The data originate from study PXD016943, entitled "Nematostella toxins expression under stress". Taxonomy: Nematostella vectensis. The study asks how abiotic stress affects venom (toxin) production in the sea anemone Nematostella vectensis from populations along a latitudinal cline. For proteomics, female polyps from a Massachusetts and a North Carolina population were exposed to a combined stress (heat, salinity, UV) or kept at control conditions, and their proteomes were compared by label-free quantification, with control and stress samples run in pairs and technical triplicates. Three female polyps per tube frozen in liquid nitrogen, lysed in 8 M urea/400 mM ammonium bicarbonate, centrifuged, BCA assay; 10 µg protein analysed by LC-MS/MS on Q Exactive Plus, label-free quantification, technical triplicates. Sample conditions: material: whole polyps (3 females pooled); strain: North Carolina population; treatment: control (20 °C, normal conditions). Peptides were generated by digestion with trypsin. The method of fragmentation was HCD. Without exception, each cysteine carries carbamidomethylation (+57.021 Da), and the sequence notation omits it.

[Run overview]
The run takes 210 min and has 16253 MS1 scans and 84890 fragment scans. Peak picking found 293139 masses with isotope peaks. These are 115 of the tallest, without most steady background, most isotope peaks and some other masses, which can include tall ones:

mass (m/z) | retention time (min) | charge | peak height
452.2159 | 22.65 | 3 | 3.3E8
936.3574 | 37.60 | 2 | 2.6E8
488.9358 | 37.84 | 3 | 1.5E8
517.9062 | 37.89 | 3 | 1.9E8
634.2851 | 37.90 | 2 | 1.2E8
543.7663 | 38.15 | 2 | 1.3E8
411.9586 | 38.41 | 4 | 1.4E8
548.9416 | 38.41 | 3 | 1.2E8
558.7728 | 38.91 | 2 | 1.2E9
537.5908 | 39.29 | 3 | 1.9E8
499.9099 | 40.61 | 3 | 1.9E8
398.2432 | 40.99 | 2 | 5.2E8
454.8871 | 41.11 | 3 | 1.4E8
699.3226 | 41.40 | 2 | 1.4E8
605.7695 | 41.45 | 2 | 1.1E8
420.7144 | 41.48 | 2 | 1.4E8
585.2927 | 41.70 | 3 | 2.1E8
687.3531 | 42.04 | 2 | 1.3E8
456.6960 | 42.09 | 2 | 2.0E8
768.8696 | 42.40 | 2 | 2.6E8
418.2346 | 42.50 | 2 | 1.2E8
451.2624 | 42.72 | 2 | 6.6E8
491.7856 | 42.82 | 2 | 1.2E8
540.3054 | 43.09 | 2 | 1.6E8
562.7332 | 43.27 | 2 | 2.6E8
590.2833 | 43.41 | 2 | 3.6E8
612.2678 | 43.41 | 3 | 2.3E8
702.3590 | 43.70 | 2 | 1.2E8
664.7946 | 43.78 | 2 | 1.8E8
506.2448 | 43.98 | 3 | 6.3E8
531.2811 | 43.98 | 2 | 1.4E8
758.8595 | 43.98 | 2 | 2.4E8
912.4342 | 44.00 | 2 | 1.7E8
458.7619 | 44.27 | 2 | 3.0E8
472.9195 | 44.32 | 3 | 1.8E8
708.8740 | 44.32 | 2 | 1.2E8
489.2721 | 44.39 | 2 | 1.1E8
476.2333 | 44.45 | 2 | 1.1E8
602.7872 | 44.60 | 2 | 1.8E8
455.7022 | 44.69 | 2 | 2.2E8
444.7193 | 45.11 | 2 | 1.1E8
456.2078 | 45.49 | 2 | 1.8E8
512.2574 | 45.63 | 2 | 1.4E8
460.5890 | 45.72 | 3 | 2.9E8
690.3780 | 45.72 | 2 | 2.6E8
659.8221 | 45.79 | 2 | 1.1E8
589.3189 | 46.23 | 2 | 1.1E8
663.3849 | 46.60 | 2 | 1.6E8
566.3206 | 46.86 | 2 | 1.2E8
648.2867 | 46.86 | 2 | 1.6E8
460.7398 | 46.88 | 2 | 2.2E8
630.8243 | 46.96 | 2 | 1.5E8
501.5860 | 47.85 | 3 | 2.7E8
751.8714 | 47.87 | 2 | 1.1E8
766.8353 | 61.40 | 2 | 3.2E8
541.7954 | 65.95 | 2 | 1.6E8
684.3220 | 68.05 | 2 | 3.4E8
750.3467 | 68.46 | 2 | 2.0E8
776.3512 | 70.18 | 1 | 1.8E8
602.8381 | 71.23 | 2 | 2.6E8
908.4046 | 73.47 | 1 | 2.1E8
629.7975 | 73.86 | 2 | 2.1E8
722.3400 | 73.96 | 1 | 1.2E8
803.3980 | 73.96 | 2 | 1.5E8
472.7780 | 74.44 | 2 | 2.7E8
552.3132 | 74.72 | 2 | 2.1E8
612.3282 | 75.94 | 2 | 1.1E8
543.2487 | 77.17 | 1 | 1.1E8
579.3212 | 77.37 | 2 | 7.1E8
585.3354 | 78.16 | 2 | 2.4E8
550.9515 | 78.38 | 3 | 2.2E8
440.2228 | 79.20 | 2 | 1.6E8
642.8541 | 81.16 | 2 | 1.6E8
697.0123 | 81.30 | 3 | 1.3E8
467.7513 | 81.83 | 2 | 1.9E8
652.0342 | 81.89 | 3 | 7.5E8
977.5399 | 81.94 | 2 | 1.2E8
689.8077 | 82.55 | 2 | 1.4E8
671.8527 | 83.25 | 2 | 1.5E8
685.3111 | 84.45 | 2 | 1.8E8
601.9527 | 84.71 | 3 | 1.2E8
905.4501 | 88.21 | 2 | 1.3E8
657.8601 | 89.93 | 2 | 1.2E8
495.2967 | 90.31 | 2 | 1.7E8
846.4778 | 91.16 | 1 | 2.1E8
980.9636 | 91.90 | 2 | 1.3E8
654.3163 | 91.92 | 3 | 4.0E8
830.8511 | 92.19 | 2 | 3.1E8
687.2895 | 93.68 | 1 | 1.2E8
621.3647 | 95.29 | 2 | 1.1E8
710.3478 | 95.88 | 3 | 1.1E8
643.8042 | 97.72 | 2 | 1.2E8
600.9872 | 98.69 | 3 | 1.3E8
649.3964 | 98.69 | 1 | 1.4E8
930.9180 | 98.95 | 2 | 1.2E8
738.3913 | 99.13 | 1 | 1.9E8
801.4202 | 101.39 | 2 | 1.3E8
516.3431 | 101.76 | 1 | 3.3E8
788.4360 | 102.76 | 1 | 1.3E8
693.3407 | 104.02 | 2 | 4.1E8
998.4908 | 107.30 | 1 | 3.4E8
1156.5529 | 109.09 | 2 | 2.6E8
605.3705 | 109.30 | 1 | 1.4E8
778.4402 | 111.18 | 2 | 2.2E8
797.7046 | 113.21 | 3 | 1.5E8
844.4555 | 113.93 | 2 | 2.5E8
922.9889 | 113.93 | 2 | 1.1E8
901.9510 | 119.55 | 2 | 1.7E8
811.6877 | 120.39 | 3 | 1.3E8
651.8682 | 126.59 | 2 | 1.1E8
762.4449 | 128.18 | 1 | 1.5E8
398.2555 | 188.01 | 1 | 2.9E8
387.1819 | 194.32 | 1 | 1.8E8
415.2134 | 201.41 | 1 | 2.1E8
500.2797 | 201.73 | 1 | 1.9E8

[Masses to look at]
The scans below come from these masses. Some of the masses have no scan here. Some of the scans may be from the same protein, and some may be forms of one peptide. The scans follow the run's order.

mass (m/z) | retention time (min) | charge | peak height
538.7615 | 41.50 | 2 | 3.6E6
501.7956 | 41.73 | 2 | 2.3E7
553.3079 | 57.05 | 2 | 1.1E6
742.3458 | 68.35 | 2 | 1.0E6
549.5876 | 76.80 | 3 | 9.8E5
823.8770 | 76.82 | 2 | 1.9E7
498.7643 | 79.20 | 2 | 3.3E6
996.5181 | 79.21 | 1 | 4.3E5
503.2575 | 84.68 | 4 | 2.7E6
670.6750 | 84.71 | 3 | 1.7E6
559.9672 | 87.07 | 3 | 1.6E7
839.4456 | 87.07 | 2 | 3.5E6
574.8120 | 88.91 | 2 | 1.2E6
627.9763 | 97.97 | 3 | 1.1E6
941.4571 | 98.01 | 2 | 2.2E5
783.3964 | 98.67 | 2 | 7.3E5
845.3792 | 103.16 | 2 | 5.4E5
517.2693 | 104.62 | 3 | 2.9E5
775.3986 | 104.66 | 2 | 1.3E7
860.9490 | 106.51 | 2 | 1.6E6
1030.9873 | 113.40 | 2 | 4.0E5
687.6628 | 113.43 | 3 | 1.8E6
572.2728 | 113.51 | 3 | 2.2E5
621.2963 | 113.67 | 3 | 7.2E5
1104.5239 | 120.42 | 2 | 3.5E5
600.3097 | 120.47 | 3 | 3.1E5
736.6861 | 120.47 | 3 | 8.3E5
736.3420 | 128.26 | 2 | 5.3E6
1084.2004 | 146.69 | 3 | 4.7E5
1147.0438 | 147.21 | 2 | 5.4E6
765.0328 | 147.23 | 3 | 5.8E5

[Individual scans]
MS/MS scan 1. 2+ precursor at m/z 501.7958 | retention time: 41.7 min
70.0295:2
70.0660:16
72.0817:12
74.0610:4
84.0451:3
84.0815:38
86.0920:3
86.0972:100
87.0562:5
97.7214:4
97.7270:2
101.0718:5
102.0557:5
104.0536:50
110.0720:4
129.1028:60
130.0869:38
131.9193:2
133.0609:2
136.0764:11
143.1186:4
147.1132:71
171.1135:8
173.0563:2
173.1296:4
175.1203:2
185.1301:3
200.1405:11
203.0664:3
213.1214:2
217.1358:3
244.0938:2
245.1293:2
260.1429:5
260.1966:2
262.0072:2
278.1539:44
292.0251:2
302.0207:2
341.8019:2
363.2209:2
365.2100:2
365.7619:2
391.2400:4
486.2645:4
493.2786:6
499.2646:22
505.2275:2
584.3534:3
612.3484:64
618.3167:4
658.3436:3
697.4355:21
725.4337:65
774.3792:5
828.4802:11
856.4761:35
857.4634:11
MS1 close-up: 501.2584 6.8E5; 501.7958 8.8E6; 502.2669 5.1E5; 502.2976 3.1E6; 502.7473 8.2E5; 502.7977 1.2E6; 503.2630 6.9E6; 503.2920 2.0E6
Peak annotations: [(147.11, "y1"), (278.15, "y2"), (391.24, "y3"), (499.26, "b4"), (612.35, "b5"), (725.43, "b6"), (363.22, "b6(2+)"), (856.48, "b7"), (129.10, "y1-H2O"), (130.09, "y1-NH3"), (260.14, "y2-H2O"), (87.06, "a1"), (584.35, "a5"), (697.44, "a6"), (828.48, "a7"), (493.28, "p-NH3(2+)"), (72.08, "Imm-V"), (84.05, "Imm-E-H2O"), (84.08, "Imm-K-NH3"), (86.10, "Imm-L/I"), (102.06, "Imm-E"), (104.05, "Imm-M")]
Possible identities: {"NRVEIIMK": 0.85}
Protein: EF-hand domain-containing protein (NEMVEDRAFT_v1g131227, A7STK5)

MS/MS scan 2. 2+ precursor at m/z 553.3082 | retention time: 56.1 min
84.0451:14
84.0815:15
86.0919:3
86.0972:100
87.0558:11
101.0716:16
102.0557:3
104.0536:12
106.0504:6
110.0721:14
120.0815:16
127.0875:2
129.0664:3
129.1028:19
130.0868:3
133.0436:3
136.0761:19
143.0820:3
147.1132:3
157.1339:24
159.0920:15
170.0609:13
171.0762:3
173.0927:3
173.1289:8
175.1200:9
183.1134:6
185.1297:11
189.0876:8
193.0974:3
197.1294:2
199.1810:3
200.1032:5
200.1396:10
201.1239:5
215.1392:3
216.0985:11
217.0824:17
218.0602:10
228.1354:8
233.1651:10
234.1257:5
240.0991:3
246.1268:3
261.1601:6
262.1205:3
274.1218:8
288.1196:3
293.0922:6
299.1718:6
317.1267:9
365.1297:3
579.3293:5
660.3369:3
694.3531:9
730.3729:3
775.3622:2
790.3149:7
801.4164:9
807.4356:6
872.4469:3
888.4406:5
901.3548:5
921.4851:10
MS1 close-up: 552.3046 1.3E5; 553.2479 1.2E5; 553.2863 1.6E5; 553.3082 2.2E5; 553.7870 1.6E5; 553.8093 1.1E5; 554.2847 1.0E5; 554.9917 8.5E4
Peak annotations: [(147.11, "y1"), (579.33, "y4"), (694.35, "y5"), (807.44, "y6"), (921.49, "y7"), (185.13, "b2"), (299.17, "b3"), (129.10, "y1-H2O"), (130.09, "y1-NH3"), (157.13, "a2"), (84.05, "Imm-E-H2O"), (84.08, "Imm-K-NH3"), (86.10, "Imm-L/I"), (87.06, "Imm-N"), (102.06, "Imm-E"), (120.08, "Imm-F")]
Possible identities: {"ALNIDEFRK": 0.95}
Protein: EF-hand domain-containing protein (NEMVEDRAFT_v1g131227, A7STK5)

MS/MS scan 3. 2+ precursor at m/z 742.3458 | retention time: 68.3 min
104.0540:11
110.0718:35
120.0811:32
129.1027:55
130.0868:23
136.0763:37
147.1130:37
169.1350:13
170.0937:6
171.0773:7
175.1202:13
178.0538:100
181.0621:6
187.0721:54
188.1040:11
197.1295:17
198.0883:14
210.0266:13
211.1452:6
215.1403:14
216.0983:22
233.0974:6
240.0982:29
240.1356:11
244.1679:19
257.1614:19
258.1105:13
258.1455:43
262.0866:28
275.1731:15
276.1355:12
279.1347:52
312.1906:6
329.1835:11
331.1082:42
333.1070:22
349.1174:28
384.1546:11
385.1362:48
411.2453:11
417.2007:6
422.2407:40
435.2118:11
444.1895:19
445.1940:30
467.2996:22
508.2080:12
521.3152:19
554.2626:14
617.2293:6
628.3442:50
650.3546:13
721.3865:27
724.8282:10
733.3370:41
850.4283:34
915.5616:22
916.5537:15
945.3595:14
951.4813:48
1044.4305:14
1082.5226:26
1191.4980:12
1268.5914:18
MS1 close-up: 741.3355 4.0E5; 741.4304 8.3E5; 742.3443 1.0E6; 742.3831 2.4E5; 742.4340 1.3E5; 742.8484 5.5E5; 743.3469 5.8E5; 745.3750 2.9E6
Peak annotations: [(147.11, "y1"), (275.17, "y2"), (422.24, "y3"), (521.32, "y4"), (650.35, "y5"), (721.39, "y6"), (850.43, "y7"), (951.48, "y8"), (1082.52, "y9"), (1268.59, "y11"), (216.10, "b2"), (129.10, "y1-H2O"), (130.09, "y1-NH3"), (257.16, "y2-H2O"), (258.15, "y2-NH3"), (417.20, "y7-NH3(2+)"), (198.09, "b2-H2O"), (384.15, "b4-H2O"), (385.14, "b4-NH3"), (617.23, "b6-NH3"), (945.36, "b9-H2O"), (1044.43, "b10-H2O"), (1191.50, "b11-H2O"), (188.10, "a2"), (733.34, "p-H2O(2+)"), (104.05, "Imm-M"), (120.08, "Imm-F")]
Possible identities: {"QSGEMTEAEVFQK": 0.99}
Protein: EF-hand domain-containing protein (NEMVEDRAFT_v1g131227, A7STK5)

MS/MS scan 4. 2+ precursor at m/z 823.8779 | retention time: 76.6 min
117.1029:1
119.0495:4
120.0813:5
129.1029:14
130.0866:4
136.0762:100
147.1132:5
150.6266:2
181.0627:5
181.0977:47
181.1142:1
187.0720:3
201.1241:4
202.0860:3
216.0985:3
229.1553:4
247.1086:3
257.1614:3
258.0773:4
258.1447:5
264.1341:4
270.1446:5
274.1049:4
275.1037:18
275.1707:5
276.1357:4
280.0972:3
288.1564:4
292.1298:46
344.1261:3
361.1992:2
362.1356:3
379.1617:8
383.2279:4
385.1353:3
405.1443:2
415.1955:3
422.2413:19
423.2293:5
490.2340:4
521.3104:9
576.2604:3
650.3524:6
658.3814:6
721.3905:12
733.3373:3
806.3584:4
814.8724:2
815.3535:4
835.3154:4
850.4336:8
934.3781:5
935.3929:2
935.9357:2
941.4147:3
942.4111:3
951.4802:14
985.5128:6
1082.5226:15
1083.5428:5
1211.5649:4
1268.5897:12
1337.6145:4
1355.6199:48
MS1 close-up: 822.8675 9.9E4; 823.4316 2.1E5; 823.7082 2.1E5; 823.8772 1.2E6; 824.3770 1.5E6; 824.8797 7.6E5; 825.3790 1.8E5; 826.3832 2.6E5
Compared with scan 3, this peptide measures about 163.06 Da heavier. Recurring here: that scan's y3, y4, y5, y6, y7, y8, y9 and y11. Shifted by that mass: that scan's b2 to 379.16 (b3 here).
Peak annotations: [(147.11, "y1"), (275.17, "y2"), (422.24, "y3"), (521.31, "y4"), (650.35, "y5"), (721.39, "y6"), (850.43, "y7"), (951.48, "y8"), (1082.52, "y9"), (1211.56, "y10"), (1268.59, "y11"), (1355.62, "y12"), (292.13, "b2"), (379.16, "b3"), (129.10, "y1-H2O"), (130.09, "y1-NH3"), (257.16, "y2-H2O"), (258.14, "y2-NH3"), (1337.61, "y12-H2O"), (733.34, "y13-H2O(2+)"), (275.10, "b2-NH3"), (362.14, "b3-NH3"), (264.13, "a2"), (814.87, "p-H2O(2+)"), (815.35, "p-NH3(2+)"), (187.07, "GE internal"), (216.10, "QS internal"), (274.10, "SGE internal"), (276.14, "FQ internal"), (405.14, "SGEM internal"), (120.08, "Imm-F"), (136.08, "Imm-Y")]
Possible identities: {"YQSGEMTEAEVFQK": 0.99}
Protein: EF-hand domain-containing protein (NEMVEDRAFT_v1g131227, A7STK5)

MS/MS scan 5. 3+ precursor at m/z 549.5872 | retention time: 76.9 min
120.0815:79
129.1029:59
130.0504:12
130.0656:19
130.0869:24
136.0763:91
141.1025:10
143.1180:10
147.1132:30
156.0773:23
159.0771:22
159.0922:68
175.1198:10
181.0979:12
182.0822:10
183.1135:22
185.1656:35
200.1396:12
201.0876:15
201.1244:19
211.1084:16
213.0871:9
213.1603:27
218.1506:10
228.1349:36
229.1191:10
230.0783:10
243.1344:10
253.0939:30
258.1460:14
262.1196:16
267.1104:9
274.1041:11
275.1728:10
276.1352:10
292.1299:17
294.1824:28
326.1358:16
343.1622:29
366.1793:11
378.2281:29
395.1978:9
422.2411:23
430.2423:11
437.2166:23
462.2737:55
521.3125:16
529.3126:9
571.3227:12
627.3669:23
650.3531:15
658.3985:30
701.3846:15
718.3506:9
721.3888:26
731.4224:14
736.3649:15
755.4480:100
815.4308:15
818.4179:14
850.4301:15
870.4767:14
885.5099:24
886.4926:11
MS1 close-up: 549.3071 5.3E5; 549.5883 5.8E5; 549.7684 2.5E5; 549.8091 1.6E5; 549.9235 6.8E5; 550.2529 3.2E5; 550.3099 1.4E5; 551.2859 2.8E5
The same neutral mass as scan 4, in a different charge state and at about the same time. Recurring here: that scan's b2, y1, y2, y3, y4, y5, y6 and y7.
Peak annotations: [(147.11, "y1"), (275.17, "y2"), (422.24, "y3"), (521.31, "y4"), (650.35, "y5"), (721.39, "y6"), (850.43, "y7"), (292.13, "b2"), (129.10, "y1-H2O"), (130.09, "y1-NH3"), (258.15, "y2-NH3"), (274.10, "SGE internal"), (120.08, "Imm-F"), (136.08, "Imm-Y")]
Possible identities: {"YQSGEMTEAEVFQK": 0.99}
Protein: EF-hand domain-containing protein (NEMVEDRAFT_v1g131227, A7STK5)
Likely interfering peptide: LNDPPVPFAK (2+, m/z 549.31): y2 218.15, b2 228.13, b3 343.16, y4 462.27, y6 658.40, y7 755.45, y8 870.48

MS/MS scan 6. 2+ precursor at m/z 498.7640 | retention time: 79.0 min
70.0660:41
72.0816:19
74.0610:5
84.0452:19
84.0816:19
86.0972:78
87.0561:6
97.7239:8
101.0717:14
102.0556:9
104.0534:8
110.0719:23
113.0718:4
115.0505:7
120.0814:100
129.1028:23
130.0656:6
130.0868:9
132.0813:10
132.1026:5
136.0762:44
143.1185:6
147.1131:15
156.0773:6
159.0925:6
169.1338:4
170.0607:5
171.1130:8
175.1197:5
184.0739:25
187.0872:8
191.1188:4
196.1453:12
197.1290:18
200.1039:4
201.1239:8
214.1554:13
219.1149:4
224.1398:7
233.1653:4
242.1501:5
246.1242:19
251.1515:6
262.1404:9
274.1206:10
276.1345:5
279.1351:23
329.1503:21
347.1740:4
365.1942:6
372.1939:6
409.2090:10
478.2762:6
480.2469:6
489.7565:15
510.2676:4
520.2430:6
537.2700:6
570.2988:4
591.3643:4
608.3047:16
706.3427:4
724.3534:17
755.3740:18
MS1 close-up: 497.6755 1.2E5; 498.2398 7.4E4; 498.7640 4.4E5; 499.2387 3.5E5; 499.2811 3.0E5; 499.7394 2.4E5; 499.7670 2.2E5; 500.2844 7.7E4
Peak annotations: [(147.11, "y1"), (262.14, "y2"), (409.21, "y3"), (537.27, "y4"), (608.30, "y5"), (755.37, "y6"), (242.15, "b2"), (129.10, "y1-H2O"), (130.09, "y1-NH3"), (520.24, "y4-NH3"), (224.14, "b2-H2O"), (372.19, "b3-NH3"), (570.30, "b5-H2O"), (101.07, "a1"), (214.16, "a2"), (489.76, "p-H2O(2+)"), (347.17, "FAQ internal"), (84.05, "Imm-Q-NH3"), (84.08, "Imm-K-NH3"), (86.10, "Imm-L/I"), (120.08, "Imm-F")]
Possible identities: {"QLFAQFDK": 0.99}
Protein: EF-hand domain-containing protein (NEMVEDRAFT_v1g131227, A7STK5)

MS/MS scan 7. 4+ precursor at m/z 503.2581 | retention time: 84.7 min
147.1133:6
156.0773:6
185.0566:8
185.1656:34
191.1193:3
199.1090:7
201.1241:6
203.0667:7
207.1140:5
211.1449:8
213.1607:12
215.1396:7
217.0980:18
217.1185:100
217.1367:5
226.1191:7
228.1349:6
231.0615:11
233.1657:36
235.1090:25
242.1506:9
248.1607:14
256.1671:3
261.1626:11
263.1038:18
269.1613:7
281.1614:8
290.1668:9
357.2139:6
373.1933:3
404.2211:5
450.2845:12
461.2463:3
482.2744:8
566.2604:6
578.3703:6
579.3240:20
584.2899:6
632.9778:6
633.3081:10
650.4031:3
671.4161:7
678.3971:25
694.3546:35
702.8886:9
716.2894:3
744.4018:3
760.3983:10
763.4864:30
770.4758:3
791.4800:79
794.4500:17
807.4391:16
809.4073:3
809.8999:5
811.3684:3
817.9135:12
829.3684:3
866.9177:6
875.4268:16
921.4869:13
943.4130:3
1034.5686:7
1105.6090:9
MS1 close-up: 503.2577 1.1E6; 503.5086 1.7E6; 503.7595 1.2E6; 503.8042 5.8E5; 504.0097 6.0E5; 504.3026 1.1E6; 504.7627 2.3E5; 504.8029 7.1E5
Against scan 2, the neutral mass is about 904.40 Da heavier. The peaks in common include scan 2's y1, y4, y5, y6 and y7.
Peak annotations: [(147.11, "y1"), (450.28, "y3"), (579.32, "y4"), (290.17, "y4(2+)"), (694.35, "y5"), (807.44, "y6"), (404.22, "y6(2+)"), (921.49, "y7"), (461.25, "y7(2+)"), (1034.57, "y8"), (1105.61, "y9"), (702.89, "y12(2+)"), (760.40, "y13(2+)"), (817.91, "y14(2+)"), (875.43, "y15(2+)"), (632.98, "y16(3+)"), (261.16, "b2"), (281.16, "y4-H2O(2+)"), (809.41, "y14-NH3(2+)"), (866.92, "y15-NH3(2+)"), (233.17, "a2"), (633.31, "y16(3+) iso1")]
Possible identities: {"IFDDDGNKALNIDEFRK": 0.99}
Protein: a variant or close relative of EF-hand domain-containing protein (NEMVEDRAFT_v1g131227, A7STK5)

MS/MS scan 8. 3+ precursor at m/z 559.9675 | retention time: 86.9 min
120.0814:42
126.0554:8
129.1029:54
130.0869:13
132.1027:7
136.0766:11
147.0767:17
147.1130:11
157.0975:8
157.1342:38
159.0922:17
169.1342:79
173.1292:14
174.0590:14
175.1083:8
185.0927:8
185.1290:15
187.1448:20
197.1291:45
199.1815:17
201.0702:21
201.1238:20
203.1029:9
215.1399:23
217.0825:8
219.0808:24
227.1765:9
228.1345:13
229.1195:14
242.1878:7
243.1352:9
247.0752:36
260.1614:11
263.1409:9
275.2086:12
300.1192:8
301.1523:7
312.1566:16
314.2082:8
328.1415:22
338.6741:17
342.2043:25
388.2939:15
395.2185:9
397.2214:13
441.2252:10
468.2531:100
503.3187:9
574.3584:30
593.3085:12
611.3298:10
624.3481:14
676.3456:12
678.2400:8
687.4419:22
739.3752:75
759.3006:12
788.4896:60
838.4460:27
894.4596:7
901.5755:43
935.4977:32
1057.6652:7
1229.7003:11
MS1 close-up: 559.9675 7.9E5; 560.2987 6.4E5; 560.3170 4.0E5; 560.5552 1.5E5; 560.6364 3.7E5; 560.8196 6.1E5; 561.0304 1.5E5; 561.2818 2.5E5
Peak annotations: [(147.11, "y1"), (275.21, "y2"), (388.29, "y3"), (503.32, "y4"), (574.36, "y5"), (687.44, "y6"), (788.49, "y7"), (901.58, "y8"), (1057.67, "y10"), (1229.70, "y12"), (247.08, "b2"), (678.24, "b7"), (129.10, "y1-H2O"), (130.09, "y1-NH3"), (759.30, "b8-H2O"), (219.08, "a2"), (314.21, "VIT internal")]
Possible identities: {"MDTTGDGVITIADLKK": 0.99}
Protein: EF-hand domain-containing protein (NEMVEDRAFT_v1g131227, A7STK5)

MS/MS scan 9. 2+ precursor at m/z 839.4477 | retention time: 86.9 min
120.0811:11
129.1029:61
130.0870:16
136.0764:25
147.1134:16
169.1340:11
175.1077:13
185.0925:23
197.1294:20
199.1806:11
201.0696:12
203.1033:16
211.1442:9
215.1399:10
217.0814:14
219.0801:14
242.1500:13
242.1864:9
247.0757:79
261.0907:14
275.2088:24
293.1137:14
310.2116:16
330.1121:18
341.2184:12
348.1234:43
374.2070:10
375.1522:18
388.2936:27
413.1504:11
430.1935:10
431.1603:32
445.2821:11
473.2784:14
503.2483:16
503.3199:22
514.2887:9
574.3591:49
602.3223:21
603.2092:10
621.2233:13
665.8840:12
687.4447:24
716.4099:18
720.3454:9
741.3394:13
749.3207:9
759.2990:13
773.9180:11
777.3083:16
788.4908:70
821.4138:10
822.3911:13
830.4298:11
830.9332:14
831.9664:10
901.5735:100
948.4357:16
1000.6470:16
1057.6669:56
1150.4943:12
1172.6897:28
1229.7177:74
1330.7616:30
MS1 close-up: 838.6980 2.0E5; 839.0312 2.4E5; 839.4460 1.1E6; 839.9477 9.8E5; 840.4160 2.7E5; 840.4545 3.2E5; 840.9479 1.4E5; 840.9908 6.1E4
The same neutral mass as scan 8, at another charge and at about the same time. Shared peaks include scan 8's y3, y4, y5, y6, y7, y8, y10 and y12.
Peak annotations: [(147.11, "y1"), (275.21, "y2"), (388.29, "y3"), (503.32, "y4"), (574.36, "y5"), (687.44, "y6"), (788.49, "y7"), (901.57, "y8"), (1000.65, "y9"), (1057.67, "y10"), (1172.69, "y11"), (1229.72, "y12"), (1330.76, "y13"), (665.88, "y13(2+)"), (716.41, "y14(2+)"), (773.92, "y15(2+)"), (247.08, "b2"), (348.12, "b3"), (621.22, "b6"), (777.31, "b8"), (129.10, "y1-H2O"), (130.09, "y1-NH3"), (330.11, "b3-H2O"), (431.16, "b4-H2O"), (603.21, "b6-H2O"), (759.30, "b8-H2O"), (219.08, "a2"), (749.32, "a8"), (830.43, "p-H2O(2+)"), (830.93, "p-NH3(2+)"), (175.11, "TT-CO internal"), (185.09, "TT-H2O internal"), (197.13, "IT-H2O internal"), (203.10, "TT internal"), (215.14, "IT internal"), (217.08, "DT internal"), (242.19, "LK internal"), (375.15, "DTTG internal")]
Possible identities: {"MDTTGDGVITIADLKK": 0.99}
Protein: EF-hand domain-containing protein (NEMVEDRAFT_v1g131227, A7STK5)

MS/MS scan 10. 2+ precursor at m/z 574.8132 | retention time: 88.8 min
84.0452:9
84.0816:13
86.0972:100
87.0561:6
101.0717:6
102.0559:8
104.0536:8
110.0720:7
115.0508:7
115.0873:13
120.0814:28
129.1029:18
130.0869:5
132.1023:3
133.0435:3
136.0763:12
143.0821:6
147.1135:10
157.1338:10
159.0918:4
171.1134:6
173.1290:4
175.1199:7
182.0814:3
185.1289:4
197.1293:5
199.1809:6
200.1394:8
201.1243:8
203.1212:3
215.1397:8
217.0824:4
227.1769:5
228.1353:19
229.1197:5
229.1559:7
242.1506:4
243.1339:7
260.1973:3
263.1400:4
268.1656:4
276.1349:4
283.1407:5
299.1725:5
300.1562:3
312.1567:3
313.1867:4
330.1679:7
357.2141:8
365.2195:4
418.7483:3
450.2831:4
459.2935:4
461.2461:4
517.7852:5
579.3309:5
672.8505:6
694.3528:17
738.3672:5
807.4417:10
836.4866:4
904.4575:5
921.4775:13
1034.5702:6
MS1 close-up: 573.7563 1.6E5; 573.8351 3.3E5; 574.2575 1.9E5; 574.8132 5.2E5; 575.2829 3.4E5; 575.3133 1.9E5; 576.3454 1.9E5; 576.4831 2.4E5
Against scan 2, the neutral mass is about 43.01 Da heavier. The peaks in common include that scan's y1, y4, y5, y6 and y7. Moved by the same mass: scan 2's b2 to 228.14.
Peak annotations: [(147.11, "y1"), (450.28, "y3"), (579.33, "y4"), (694.35, "y5"), (807.44, "y6"), (921.48, "y7"), (461.25, "y7(2+)"), (1034.57, "y8"), (517.79, "y8(2+)"), (115.05, "b1"), (228.14, "b2"), (129.10, "y1-H2O"), (130.09, "y1-NH3"), (904.46, "y7-NH3"), (87.06, "a1"), (200.14, "a2"), (201.12, "ID-CO internal"), (229.12, "ID internal"), (84.05, "Imm-E-H2O"), (84.08, "Imm-K-NH3"), (86.10, "Imm-L/I"), (102.06, "Imm-E"), (120.08, "Imm-F")]
Possible identities: {"[Carbamyl]-ALNIDEFRK": 0.80}
Protein: EF-hand domain-containing protein (NEMVEDRAFT_v1g131227, A7STK5), if the peptide is right

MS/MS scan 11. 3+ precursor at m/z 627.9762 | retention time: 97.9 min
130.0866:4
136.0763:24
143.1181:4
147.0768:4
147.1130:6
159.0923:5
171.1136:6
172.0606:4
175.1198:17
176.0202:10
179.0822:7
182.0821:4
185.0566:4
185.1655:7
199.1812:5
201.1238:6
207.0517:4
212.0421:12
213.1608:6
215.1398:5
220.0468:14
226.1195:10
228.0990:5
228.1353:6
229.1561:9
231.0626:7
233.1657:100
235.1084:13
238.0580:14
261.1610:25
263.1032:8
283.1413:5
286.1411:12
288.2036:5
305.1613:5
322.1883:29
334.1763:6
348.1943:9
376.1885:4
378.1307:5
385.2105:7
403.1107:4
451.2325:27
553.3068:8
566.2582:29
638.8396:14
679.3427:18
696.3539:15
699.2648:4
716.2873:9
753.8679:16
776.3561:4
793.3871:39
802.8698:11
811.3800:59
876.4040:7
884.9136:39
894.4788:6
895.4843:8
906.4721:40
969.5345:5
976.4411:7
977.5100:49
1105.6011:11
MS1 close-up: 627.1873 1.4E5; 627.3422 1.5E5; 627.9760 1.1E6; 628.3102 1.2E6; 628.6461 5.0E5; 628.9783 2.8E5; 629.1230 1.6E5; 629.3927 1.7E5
Compared with scan 7, this peptide measures about 128.10 Da lighter. The peaks in common include scan 7's b2. Shifted by that mass, divided by the ion's charge: scan 7's y3 to 322.19 (y2 here), y4 to 451.23 (y3 here), y4(2+) to 226.12 (y3(2+) here), y5 to 566.26 (y4 here), y6 to 679.34 (y5 here).
Peak annotations: [(175.12, "y1"), (322.19, "y2"), (451.23, "y3"), (226.12, "y3(2+)"), (566.26, "y4"), (679.34, "y5"), (793.39, "y6"), (906.47, "y7"), (977.51, "y8"), (1105.60, "y9"), (553.31, "y9(2+)"), (638.84, "y11(2+)"), (696.35, "y12(2+)"), (753.87, "y13(2+)"), (811.38, "y14(2+)"), (884.91, "y15(2+)"), (261.16, "b2"), (376.19, "b3"), (976.44, "b9"), (305.16, "y2-NH3"), (776.36, "y6-NH3"), (802.87, "y14-NH3(2+)"), (876.40, "y15-NH3(2+)"), (233.17, "a2"), (348.19, "a3"), (228.14, "LN internal"), (231.06, "DD internal"), (235.11, "FD-CO internal"), (263.10, "FD internal"), (378.13, "FDD internal"), (403.11, "DDDG internal")]
Possible identities: {"IFDDDGNKALNIDEFR": 0.99}
Protein: a variant or close relative of EF-hand domain-containing protein (NEMVEDRAFT_v1g131227, A7STK5)

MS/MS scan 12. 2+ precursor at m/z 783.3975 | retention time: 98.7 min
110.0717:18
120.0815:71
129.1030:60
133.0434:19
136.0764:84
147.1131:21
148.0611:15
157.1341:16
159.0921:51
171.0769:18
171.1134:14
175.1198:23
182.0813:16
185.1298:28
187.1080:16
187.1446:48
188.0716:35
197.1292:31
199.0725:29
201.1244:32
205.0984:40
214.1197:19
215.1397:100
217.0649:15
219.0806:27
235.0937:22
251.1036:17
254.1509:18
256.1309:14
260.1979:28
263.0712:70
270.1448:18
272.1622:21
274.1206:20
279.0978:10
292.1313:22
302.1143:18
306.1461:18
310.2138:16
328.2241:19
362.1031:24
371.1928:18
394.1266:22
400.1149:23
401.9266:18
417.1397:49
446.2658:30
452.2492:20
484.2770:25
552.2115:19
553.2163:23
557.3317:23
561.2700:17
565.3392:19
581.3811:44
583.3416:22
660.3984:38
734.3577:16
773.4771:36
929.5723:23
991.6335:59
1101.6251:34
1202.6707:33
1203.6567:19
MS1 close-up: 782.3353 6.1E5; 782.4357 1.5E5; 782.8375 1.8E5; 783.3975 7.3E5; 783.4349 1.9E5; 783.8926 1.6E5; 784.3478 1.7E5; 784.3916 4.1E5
Peak annotations: [(147.11, "y1"), (260.20, "y2"), (446.27, "y4"), (660.40, "y6"), (773.48, "y7"), (929.57, "y9"), (1101.63, "y11"), (1202.67, "y12"), (263.07, "b2"), (129.10, "y1-H2O"), (199.07, "b2-CH4SO")]
Possible identities: {"M[Oxidation]DTTGDGVITIADLK": 0.99}
Protein: EF-hand domain-containing protein (NEMVEDRAFT_v1g131227, A7STK5)

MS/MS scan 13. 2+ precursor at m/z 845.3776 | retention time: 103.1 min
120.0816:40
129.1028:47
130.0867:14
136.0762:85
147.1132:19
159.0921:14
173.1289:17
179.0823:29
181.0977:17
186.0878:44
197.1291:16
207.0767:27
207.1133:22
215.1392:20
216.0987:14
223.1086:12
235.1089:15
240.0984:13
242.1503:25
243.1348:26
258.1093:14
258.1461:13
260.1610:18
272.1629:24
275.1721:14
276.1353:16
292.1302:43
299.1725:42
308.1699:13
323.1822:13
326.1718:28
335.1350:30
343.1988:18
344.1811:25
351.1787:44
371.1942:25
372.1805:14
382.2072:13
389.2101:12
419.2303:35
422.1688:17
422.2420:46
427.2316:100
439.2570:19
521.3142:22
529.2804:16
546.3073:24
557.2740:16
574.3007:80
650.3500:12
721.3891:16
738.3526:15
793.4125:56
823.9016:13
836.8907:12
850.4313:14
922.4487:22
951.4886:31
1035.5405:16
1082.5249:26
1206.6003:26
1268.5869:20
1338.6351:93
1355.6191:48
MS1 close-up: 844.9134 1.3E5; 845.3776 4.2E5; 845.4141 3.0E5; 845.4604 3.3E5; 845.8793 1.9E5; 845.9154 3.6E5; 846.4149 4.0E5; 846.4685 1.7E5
Against scan 4, the neutral mass is about 43.00 Da heavier. Shared peaks include scan 4's y4, y5, y6, y7, y8, y9, y11 and y12. Shifted by that mass: scan 4's b2 to 335.14, b3 to 422.17.
Peak annotations: [(147.11, "y1"), (275.17, "y2"), (422.24, "y3"), (521.31, "y4"), (650.35, "y5"), (721.39, "y6"), (850.43, "y7"), (951.49, "y8"), (1082.52, "y9"), (1268.59, "y11"), (1355.62, "y12"), (207.08, "b1"), (335.14, "b2"), (422.17, "b3"), (129.10, "y1-H2O"), (130.09, "y1-NH3"), (258.15, "y2-NH3"), (179.08, "a1"), (120.08, "Imm-F"), (136.08, "Imm-Y")]
Possible identities: {"[Carbamyl]-YQSGEMTEAEVFQK": 0.90}
Protein: EF-hand domain-containing protein (NEMVEDRAFT_v1g131227, A7STK5)

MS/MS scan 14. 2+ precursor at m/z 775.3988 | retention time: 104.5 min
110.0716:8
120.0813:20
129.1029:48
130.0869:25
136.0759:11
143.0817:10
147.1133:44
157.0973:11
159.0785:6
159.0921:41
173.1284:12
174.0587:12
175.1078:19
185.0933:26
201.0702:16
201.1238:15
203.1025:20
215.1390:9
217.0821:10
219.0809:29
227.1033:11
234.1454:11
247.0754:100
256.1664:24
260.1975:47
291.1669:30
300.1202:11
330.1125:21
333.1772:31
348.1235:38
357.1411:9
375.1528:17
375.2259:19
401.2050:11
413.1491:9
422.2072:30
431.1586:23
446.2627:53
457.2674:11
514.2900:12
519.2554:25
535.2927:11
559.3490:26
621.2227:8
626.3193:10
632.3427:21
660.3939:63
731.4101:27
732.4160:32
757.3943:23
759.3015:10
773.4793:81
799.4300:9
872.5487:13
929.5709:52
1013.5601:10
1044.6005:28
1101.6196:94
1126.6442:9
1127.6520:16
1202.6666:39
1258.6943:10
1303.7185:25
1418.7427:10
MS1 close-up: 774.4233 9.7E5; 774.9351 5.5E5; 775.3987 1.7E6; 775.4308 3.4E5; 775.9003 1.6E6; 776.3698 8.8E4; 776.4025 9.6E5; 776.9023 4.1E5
Compared with scan 12, this peptide measures about 16.00 Da lighter. Shared peaks include scan 12's y1, y2, y4, y6, y7, y9, y11 and y12. Moved by the same mass: scan 12's b2 to 247.08.
Peak annotations: [(147.11, "y1"), (260.20, "y2"), (375.23, "y3"), (446.26, "y4"), (559.35, "y5"), (660.39, "y6"), (773.48, "y7"), (872.55, "y8"), (929.57, "y9"), (1044.60, "y10"), (1101.62, "y11"), (1202.67, "y12"), (1303.72, "y13"), (1418.74, "y14"), (247.08, "b2"), (348.12, "b3"), (621.22, "b6"), (129.10, "y1-H2O"), (130.09, "y1-NH3"), (514.29, "y10-NH3(2+)"), (330.11, "b3-H2O"), (431.16, "b4-H2O"), (759.30, "b8-H2O"), (219.08, "a2"), (157.10, "GV internal"), (159.08, "TG internal"), (175.11, "TT-CO internal"), (185.09, "TT-H2O internal"), (203.10, "TT internal"), (215.14, "IT internal"), (217.08, "DT internal"), (375.15, "DTTG internal"), (401.21, "TIAD internal")]
Possible identities: {"MDTTGDGVITIADLK": 0.99}
Protein: EF-hand domain-containing protein (NEMVEDRAFT_v1g131227, A7STK5)
Likely interfering peptide: TVLDRVDTIIMGSK (2+, m/z 774.43): b2 201.12, y2 234.15, y3 291.17, y4 422.21, y5 535.29, b7 799.43, b9 1013.56, b10 1126.64

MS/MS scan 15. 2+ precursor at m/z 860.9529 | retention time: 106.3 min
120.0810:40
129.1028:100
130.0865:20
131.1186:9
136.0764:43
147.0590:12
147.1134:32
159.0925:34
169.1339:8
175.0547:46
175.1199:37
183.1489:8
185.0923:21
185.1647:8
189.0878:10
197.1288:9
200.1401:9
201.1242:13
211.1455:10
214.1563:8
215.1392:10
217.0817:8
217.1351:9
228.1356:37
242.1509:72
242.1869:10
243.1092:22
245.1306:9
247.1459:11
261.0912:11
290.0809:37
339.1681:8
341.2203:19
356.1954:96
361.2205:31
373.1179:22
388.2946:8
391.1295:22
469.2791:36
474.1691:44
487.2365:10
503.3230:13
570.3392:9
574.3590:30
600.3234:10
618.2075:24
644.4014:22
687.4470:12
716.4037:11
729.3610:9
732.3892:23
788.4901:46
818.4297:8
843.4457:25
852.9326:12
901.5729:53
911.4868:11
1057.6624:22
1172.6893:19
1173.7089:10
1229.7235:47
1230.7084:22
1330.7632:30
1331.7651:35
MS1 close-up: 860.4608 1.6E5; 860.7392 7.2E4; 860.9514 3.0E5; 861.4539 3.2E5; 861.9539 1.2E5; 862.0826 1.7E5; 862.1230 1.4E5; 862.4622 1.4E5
Against scan 9, this peptide measures about 43.01 Da heavier. Recurring here: scan 9's y6, y7, y8, y10, y11, y12, y13 and y14(2+). Shifted by that mass: scan 9's b2 to 290.08, b3 to 391.13.
Peak annotations: [(147.11, "y1"), (388.29, "y3"), (503.32, "y4"), (574.36, "y5"), (687.45, "y6"), (788.49, "y7"), (901.57, "y8"), (1057.66, "y10"), (1172.69, "y11"), (1229.72, "y12"), (1330.76, "y13"), (716.40, "y14(2+)"), (175.05, "b1"), (290.08, "b2"), (391.13, "b3"), (129.10, "y1-H2O"), (130.09, "y1-NH3"), (373.12, "b3-H2O"), (474.17, "b4-H2O"), (147.06, "a1"), (1331.77, "y13 iso1")]
Possible identities: {"[Carbamyl]-MDTTGDGVITIADLKK": 0.90}
Protein: EF-hand domain-containing protein (NEMVEDRAFT_v1g131227, A7STK5)

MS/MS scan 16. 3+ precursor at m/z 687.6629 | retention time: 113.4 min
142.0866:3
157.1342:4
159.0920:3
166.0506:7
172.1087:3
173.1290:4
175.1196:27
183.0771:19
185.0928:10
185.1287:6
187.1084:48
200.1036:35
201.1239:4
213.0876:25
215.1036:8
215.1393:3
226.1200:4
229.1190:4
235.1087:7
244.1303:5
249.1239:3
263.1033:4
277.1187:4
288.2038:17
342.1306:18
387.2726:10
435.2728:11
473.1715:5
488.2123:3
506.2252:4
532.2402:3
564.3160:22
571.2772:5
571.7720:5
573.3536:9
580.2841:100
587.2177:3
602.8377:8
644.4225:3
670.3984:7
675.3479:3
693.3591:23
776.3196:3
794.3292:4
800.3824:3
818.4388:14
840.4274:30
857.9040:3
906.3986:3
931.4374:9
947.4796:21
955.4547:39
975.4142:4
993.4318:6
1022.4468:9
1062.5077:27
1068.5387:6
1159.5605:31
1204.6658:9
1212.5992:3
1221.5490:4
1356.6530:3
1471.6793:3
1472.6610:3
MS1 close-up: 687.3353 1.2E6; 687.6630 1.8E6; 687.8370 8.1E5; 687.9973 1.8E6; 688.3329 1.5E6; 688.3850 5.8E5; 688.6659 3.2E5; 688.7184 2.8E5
Peak annotations: [(175.12, "y1"), (288.20, "y2"), (435.27, "y3"), (564.32, "y4"), (693.36, "y5"), (840.43, "y6"), (955.45, "y7"), (1068.54, "y8"), (1212.60, "y10"), (1356.65, "y12"), (1471.68, "y13"), (800.38, "y14(2+)"), (857.90, "y15(2+)"), (931.44, "y16(2+)"), (200.10, "b2"), (906.40, "b9"), (993.43, "b10"), (1221.55, "b12"), (675.35, "y5-H2O"), (183.08, "b2-NH3"), (975.41, "b10-H2O"), (488.21, "b10-H2O(2+)"), (172.11, "a2"), (506.23, "FDKD internal")]
Possible identities: {"AQFDKDGSGSLDFEEFLR": 0.99}
Protein: EF-hand domain-containing protein (NEMVEDRAFT_v1g131227, A7STK5)

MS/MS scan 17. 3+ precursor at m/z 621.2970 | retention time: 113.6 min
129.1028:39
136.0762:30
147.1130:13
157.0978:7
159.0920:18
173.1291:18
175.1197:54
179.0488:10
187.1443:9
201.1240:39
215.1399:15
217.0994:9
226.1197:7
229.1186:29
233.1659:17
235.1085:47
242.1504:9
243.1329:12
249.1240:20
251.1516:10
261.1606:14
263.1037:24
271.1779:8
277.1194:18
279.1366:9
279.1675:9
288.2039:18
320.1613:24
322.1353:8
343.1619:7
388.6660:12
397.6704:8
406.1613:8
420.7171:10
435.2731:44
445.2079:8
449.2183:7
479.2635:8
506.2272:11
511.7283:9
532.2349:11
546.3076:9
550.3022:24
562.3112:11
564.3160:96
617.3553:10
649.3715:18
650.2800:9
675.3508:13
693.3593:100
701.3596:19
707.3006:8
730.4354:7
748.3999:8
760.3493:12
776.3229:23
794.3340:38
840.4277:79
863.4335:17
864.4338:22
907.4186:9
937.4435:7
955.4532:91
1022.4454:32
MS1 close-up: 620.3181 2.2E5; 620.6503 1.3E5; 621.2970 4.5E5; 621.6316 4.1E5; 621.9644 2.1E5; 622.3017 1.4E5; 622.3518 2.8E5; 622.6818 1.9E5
Relative to scan 16, the neutral mass is about 199.10 Da lighter. Recurring here: that scan's y1, y2, y3, y4, y5, y6 and y7. Moved by the same mass: scan 16's b9 to 707.30 (b7 here), b10 to 794.33 (b8 here), b12 to 1022.45 (b10 here).
Peak annotations: [(175.12, "y1"), (288.20, "y2"), (435.27, "y3"), (564.32, "y4"), (693.36, "y5"), (840.43, "y6"), (420.72, "y6(2+)"), (955.45, "y7"), (263.10, "b2"), (506.23, "b4"), (650.28, "b6"), (707.30, "b7"), (794.33, "b8"), (397.67, "b8(2+)"), (907.42, "b9"), (1022.45, "b10"), (511.73, "b10(2+)"), (271.18, "y2-NH3"), (546.31, "y4-H2O"), (675.35, "y5-H2O"), (937.44, "y7-H2O"), (776.32, "b8-H2O"), (388.67, "b8-H2O(2+)"), (445.21, "b9-H2O(2+)"), (235.11, "a2"), (173.13, "SL-CO internal"), (201.12, "SL internal"), (229.12, "LD internal"), (233.17, "FL-CO internal"), (249.12, "FE-CO internal"), (261.16, "FL internal"), (277.12, "FE internal"), (406.16, "FEE internal")]
Possible identities: {"FDKDGSGSLDFEEFLR": 0.99}
Protein: EF-hand domain-containing protein (NEMVEDRAFT_v1g131227, A7STK5)

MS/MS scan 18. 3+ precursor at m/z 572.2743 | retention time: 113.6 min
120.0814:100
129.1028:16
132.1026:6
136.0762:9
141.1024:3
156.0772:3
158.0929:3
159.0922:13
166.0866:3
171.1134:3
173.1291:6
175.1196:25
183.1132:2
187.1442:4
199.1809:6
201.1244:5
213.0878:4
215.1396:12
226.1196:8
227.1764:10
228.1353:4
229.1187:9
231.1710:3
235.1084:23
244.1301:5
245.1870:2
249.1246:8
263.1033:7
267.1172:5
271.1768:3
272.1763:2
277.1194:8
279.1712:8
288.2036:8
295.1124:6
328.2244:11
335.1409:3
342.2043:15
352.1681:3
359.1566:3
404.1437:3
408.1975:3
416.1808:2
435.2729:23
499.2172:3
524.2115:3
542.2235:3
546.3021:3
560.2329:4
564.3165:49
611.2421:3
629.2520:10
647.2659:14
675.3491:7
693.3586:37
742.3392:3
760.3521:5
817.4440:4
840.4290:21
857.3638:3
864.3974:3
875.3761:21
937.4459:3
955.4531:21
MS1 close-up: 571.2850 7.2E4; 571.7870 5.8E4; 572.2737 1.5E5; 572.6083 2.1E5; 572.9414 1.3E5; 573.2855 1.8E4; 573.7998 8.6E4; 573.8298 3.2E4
Against scan 17, the neutral mass is about 147.07 Da lighter. Shared peaks include scan 17's y1, y2, y3, y4, y5, y6 and y7. Shifted by that mass: scan 17's b4 to 359.16 (b3 here), b7 to 560.23 (b6 here), b8 to 647.27 (b7 here), b9 to 760.35 (b8 here), b10 to 875.38 (b9 here).
Peak annotations: [(175.12, "y1"), (288.20, "y2"), (435.27, "y3"), (564.32, "y4"), (693.36, "y5"), (840.43, "y6"), (955.45, "y7"), (244.13, "b2"), (359.16, "b3"), (416.18, "b4"), (560.23, "b6"), (647.27, "b7"), (760.35, "b8"), (875.38, "b9"), (158.09, "y1-NH3"), (271.18, "y2-NH3"), (546.30, "y4-H2O"), (675.35, "y5-H2O"), (937.45, "y7-H2O"), (226.12, "b2-H2O"), (542.22, "b6-H2O"), (629.25, "b7-H2O"), (742.34, "b8-H2O"), (857.36, "b9-H2O"), (173.13, "SL-CO internal"), (183.11, "SL-H2O internal"), (201.12, "SL internal"), (229.12, "LD internal"), (235.11, "DF-CO internal"), (249.12, "FE-CO internal"), (263.10, "DF internal"), (277.12, "FE internal"), (120.08, "Imm-F")]
Possible identities: {"DKDGSGSLDFEEFLR": 0.98}
Protein: EF-hand domain-containing protein (NEMVEDRAFT_v1g131227, A7STK5)

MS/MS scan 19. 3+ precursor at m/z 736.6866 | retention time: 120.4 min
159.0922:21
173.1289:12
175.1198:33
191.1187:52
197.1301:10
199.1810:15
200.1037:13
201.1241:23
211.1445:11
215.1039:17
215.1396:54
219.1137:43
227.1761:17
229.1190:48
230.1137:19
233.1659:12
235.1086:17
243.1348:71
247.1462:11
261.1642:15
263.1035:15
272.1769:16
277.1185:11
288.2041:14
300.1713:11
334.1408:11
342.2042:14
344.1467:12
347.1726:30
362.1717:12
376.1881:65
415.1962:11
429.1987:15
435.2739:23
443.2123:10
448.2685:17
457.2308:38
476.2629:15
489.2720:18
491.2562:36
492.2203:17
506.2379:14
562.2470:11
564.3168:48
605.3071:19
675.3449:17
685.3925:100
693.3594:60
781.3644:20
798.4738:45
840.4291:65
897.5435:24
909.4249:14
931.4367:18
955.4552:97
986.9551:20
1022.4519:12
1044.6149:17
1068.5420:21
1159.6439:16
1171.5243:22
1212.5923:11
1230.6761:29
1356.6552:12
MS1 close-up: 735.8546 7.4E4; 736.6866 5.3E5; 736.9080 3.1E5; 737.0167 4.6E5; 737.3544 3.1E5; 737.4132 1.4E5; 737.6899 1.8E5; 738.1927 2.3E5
Against scan 16, the neutral mass is about 147.07 Da heavier. The peaks in common include that scan's y4, y5, y6, y7, y8, y10, y12 and y16(2+). Moved by the same mass: that scan's b2 to 347.17 (b3 here).
Peak annotations: [(175.12, "y1"), (288.20, "y2"), (435.27, "y3"), (564.32, "y4"), (693.36, "y5"), (840.43, "y6"), (955.46, "y7"), (1068.54, "y8"), (1212.59, "y10"), (1356.66, "y12"), (931.44, "y16(2+)"), (219.11, "b2"), (347.17, "b3"), (675.34, "y5-H2O"), (986.96, "y17-NH3(2+)"), (191.12, "a2"), (376.19, "LDF internal")]
Possible identities: {"FAQFDKDGSGSLDFEEFLR": 0.99}
Protein: EF-hand domain-containing protein (NEMVEDRAFT_v1g131227, A7STK5)

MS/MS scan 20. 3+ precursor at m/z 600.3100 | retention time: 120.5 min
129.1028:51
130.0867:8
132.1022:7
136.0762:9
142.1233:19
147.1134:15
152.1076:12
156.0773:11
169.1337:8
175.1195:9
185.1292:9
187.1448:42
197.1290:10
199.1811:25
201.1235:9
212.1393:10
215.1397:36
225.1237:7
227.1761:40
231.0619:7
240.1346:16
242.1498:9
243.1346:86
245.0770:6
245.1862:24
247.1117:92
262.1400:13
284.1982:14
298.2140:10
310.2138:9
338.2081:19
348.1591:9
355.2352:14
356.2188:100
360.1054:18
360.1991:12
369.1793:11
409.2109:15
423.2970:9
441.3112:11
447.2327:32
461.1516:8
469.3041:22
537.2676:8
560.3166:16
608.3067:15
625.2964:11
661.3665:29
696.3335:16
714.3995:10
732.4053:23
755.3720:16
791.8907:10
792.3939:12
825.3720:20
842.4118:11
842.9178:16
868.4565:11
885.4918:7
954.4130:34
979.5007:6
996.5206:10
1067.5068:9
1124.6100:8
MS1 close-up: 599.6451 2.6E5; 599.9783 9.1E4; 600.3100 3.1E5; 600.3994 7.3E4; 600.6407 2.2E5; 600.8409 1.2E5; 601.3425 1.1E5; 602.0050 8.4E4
Peak annotations: [(147.11, "y1"), (262.14, "y2"), (409.21, "y3"), (537.27, "y4"), (608.31, "y5"), (755.37, "y6"), (868.46, "y7"), (996.52, "y8"), (1124.61, "y9"), (791.89, "y13(2+)"), (842.41, "y14(2+)"), (215.14, "b2"), (129.10, "y1-H2O"), (130.09, "y1-NH3"), (979.50, "y8-NH3"), (197.13, "b2-H2O"), (187.14, "a2"), (360.11, "DDE internal"), (461.15, "TDDE internal"), (792.39, "y13(2+) iso1"), (842.92, "y14(2+) iso1")]
Possible identities: {"LTDDEVKQLFAQFDK isolated at M+2": 0.90}
Protein: EF-hand domain-containing protein (NEMVEDRAFT_v1g131227, A7STK5)

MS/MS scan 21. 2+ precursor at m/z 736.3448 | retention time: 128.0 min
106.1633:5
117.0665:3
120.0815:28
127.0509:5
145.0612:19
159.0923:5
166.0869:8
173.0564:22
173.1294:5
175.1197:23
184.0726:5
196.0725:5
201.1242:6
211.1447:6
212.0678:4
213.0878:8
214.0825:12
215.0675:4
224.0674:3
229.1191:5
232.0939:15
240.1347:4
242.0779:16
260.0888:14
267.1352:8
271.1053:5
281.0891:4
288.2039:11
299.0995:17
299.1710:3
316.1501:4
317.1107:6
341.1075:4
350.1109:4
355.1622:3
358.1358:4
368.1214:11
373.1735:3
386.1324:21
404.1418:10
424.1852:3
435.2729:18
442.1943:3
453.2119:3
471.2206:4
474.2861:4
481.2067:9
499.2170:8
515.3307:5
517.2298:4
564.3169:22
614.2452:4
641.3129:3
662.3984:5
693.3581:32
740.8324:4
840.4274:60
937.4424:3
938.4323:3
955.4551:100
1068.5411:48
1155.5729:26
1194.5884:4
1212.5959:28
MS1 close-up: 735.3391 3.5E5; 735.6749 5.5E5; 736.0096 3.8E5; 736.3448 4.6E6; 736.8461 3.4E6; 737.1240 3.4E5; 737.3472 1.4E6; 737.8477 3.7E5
Compared with scan 18, the neutral mass is about 243.13 Da lighter. Recurring here: that scan's y1, y2, y3, y4, y5, y6 and y7. Shifted by that mass: that scan's b4 to 173.06 (b2 here), b6 to 317.11 (b4 here), b7 to 404.14 (b5 here), b8 to 517.23 (b6 here).
Peak annotations: [(175.12, "y1"), (288.20, "y2"), (435.27, "y3"), (564.32, "y4"), (693.36, "y5"), (840.43, "y6"), (955.46, "y7"), (1068.54, "y8"), (1155.57, "y9"), (1212.60, "y10"), (173.06, "b2"), (260.09, "b3"), (317.11, "b4"), (404.14, "b5"), (517.23, "b6"), (937.44, "y7-H2O"), (938.43, "y7-NH3"), (1194.59, "y10-H2O"), (641.31, "y11-H2O(2+)"), (242.08, "b3-H2O"), (299.10, "b4-H2O"), (386.13, "b5-H2O"), (499.22, "b6-H2O"), (614.25, "b7-H2O"), (145.06, "a2"), (232.09, "a3"), (173.13, "SL-CO internal"), (201.12, "SL internal"), (229.12, "LD internal"), (316.15, "SLD internal"), (373.17, "GSLD internal"), (120.08, "Imm-F")]
Possible identities: {"DGSGSLDFEEFLR": 0.99}
Protein: EF-hand domain-containing protein (NEMVEDRAFT_v1g131227, A7STK5)

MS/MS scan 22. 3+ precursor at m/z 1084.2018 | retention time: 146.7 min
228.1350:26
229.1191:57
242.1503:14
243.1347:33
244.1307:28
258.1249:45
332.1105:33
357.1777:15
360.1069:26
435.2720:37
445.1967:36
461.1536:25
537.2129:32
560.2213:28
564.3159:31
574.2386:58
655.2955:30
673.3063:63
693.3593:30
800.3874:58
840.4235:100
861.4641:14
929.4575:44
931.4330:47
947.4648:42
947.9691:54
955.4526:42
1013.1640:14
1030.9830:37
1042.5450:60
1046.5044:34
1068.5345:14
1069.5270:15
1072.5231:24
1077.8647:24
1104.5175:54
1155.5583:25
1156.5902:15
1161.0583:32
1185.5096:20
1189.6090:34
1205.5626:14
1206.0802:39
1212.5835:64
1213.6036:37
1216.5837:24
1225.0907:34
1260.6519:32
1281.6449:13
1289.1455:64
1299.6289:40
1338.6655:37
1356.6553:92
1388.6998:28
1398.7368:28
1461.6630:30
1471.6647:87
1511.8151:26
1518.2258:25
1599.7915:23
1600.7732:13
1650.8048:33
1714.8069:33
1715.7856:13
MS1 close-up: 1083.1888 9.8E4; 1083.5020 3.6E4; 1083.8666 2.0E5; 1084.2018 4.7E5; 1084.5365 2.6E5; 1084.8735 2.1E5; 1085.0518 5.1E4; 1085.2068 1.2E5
Peak annotations: [(435.27, "y3"), (564.32, "y4"), (693.36, "y5"), (840.42, "y6"), (955.45, "y7"), (1068.53, "y8"), (1155.56, "y9"), (1212.58, "y10"), (1299.63, "y11"), (1356.66, "y12"), (1471.66, "y13"), (1599.79, "y14"), (800.39, "y14(2+)"), (1714.81, "y15"), (931.43, "y16(2+)"), (1030.98, "y18(2+)"), (1104.52, "y19(2+)"), (1161.06, "y20(2+)"), (1225.09, "y21(2+)"), (1289.15, "y22(2+)"), (1338.67, "y23(2+)"), (1518.23, "y26(2+)"), (445.20, "b4"), (574.24, "b5"), (673.31, "b6"), (929.46, "b8"), (1042.55, "b9"), (1189.61, "b10"), (1260.65, "b11"), (1388.70, "b12"), (1650.80, "b14"), (947.46, "b16(2+)"), (1205.56, "b22(2+)"), (1216.58, "y21-NH3(2+)"), (655.30, "b6-H2O"), (1077.86, "p-H2O(3+)"), (229.12, "EV internal"), (242.15, "QL internal"), (244.13, "DK internal"), (332.11, "TDD internal"), (360.11, "DDE internal"), (461.15, "TDDE internal"), (947.97, "b16(2+) iso1")]
Possible identities: {"LTDDEVKQLFAQFDKDGSGSLDFEEFLR isolated at M+1": 0.99}
Protein: EF-hand domain-containing protein (NEMVEDRAFT_v1g131227, A7STK5)

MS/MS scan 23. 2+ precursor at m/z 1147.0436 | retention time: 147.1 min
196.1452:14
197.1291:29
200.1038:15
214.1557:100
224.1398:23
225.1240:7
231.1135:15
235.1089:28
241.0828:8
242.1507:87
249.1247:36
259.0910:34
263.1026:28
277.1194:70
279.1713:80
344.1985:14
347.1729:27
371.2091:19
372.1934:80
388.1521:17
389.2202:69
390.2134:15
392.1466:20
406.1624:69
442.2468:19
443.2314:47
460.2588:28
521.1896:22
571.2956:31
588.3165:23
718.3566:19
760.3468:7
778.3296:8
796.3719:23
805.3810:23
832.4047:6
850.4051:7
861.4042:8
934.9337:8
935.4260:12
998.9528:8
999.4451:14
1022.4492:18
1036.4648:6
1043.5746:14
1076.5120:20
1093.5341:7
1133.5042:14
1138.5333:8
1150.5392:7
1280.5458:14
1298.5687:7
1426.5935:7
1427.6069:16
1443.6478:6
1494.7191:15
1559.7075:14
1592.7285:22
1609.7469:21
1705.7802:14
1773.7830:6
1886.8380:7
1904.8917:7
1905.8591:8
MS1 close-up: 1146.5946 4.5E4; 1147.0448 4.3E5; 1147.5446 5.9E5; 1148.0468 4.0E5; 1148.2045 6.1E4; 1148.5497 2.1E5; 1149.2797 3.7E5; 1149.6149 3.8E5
Compared with scan 6, this peptide measures about 1296.56 Da heavier. The peaks in common include that scan's b2. Shifted by that mass: that scan's y1 to 1443.65 (y13 here), y3 to 1705.78 (y15 here), y5 to 1904.89 (y17 here).
Peak annotations: [(279.17, "y2"), (1443.65, "y13"), (1705.78, "y15"), (1904.89, "y17"), (242.15, "b2"), (389.22, "b3"), (460.26, "b4"), (588.32, "b5"), (850.41, "b7"), (1093.53, "b9"), (1150.54, "b10"), (1494.72, "b14"), (1609.75, "b15"), (805.38, "b15(2+)"), (1886.84, "y17-H2O"), (224.14, "b2-H2O"), (225.12, "b2-NH3"), (371.21, "b3-H2O"), (372.19, "b3-NH3"), (442.25, "b4-H2O"), (443.23, "b4-NH3"), (571.30, "b5-NH3"), (718.36, "b6-NH3"), (832.40, "b7-H2O"), (1076.51, "b9-NH3"), (1133.50, "b10-NH3"), (1592.73, "b15-NH3"), (796.37, "b15-H2O(2+)"), (934.93, "b17-NH3(2+)"), (998.95, "b18-H2O(2+)"), (999.45, "b18-NH3(2+)"), (214.16, "a2"), (1138.53, "p-NH3(2+)"), (200.10, "AQ internal"), (235.11, "FD-CO internal"), (241.08, "EE-H2O internal"), (249.12, "FE-CO internal"), (259.09, "EE internal"), (263.10, "FD internal"), (277.12, "FE internal"), (347.17, "FAQ internal"), (388.15, "FEE-H2O internal"), (392.15, "DFE internal"), (406.16, "FEE internal"), (521.19, "DFEE internal")]
Possible identities: {"QLFAQFDKDGSGSLDFEEFL": 0.99}
Protein: EF-hand domain-containing protein (NEMVEDRAFT_v1g131227, A7STK5)

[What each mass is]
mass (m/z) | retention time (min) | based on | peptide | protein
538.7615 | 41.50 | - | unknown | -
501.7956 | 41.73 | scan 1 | NRVEIIMK | EF-hand domain-containing protein (A7STK5)
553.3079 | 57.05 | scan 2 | ALNIDEFRK | EF-hand domain-containing protein (A7STK5)
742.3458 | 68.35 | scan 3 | QSGEMTEAEVFQK | EF-hand domain-containing protein (A7STK5)
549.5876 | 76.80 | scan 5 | YQSGEMTEAEVFQK | EF-hand domain-containing protein (A7STK5)
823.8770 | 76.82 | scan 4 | YQSGEMTEAEVFQK | EF-hand domain-containing protein (A7STK5)
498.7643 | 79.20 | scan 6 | QLFAQFDK | EF-hand domain-containing protein (A7STK5)
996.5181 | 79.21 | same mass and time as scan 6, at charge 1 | QLFAQFDK | EF-hand domain-containing protein (A7STK5)
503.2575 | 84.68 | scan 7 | IFDDDGNKALNIDEFRK | a variant or close relative of EF-hand domain-containing protein (A7STK5)
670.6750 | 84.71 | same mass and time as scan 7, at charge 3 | IFDDDGNKALNIDEFRK | a variant or close relative of EF-hand domain-containing protein (A7STK5)
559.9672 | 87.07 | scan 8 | MDTTGDGVITIADLKK | EF-hand domain-containing protein (A7STK5)
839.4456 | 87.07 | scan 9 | MDTTGDGVITIADLKK | EF-hand domain-containing protein (A7STK5)
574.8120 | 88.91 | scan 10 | [Carbamyl]-ALNIDEFRK (uncertain) | EF-hand domain-containing protein (A7STK5), if the peptide is right
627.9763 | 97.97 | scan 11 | IFDDDGNKALNIDEFR | a variant or close relative of EF-hand domain-containing protein (A7STK5)
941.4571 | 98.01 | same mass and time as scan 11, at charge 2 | IFDDDGNKALNIDEFR | a variant or close relative of EF-hand domain-containing protein (A7STK5)
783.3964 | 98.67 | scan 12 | M[Oxidation]DTTGDGVITIADLK | EF-hand domain-containing protein (A7STK5)
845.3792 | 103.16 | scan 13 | [Carbamyl]-YQSGEMTEAEVFQK | EF-hand domain-containing protein (A7STK5)
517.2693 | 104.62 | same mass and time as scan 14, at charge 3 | MDTTGDGVITIADLK | EF-hand domain-containing protein (A7STK5)
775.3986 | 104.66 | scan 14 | MDTTGDGVITIADLK | EF-hand domain-containing protein (A7STK5)
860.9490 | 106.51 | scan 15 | [Carbamyl]-MDTTGDGVITIADLKK | EF-hand domain-containing protein (A7STK5)
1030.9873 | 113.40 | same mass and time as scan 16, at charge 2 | AQFDKDGSGSLDFEEFLR | EF-hand domain-containing protein (A7STK5)
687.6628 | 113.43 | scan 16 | AQFDKDGSGSLDFEEFLR | EF-hand domain-containing protein (A7STK5)
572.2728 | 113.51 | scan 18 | DKDGSGSLDFEEFLR | EF-hand domain-containing protein (A7STK5)
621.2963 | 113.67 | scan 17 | FDKDGSGSLDFEEFLR | EF-hand domain-containing protein (A7STK5)
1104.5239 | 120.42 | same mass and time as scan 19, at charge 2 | FAQFDKDGSGSLDFEEFLR | EF-hand domain-containing protein (A7STK5)
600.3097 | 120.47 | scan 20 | LTDDEVKQLFAQFDK isolated at M+2 | EF-hand domain-containing protein (A7STK5)
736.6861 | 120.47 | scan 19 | FAQFDKDGSGSLDFEEFLR | EF-hand domain-containing protein (A7STK5)
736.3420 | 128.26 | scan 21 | DGSGSLDFEEFLR | EF-hand domain-containing protein (A7STK5)
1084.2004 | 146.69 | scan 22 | LTDDEVKQLFAQFDKDGSGSLDFEEFLR isolated at M+1 | EF-hand domain-containing protein (A7STK5)
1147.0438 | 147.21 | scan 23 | QLFAQFDKDGSGSLDFEEFL | EF-hand domain-containing protein (A7STK5)
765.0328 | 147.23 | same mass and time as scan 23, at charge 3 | QLFAQFDKDGSGSLDFEEFL | EF-hand domain-containing protein (A7STK5)

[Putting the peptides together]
- Scans 1, 2, 3, 4, 5, 6, 7, 8, 9, 11, 12, 13, 14, 15, 16, 17, 18, 19, 20, 21, 22 and 23: 17 peptides of EF-hand domain-containing protein (NEMVEDRAFT_v1g131227, A7STK5) or of its close relatives. Scan 10 may belong here too.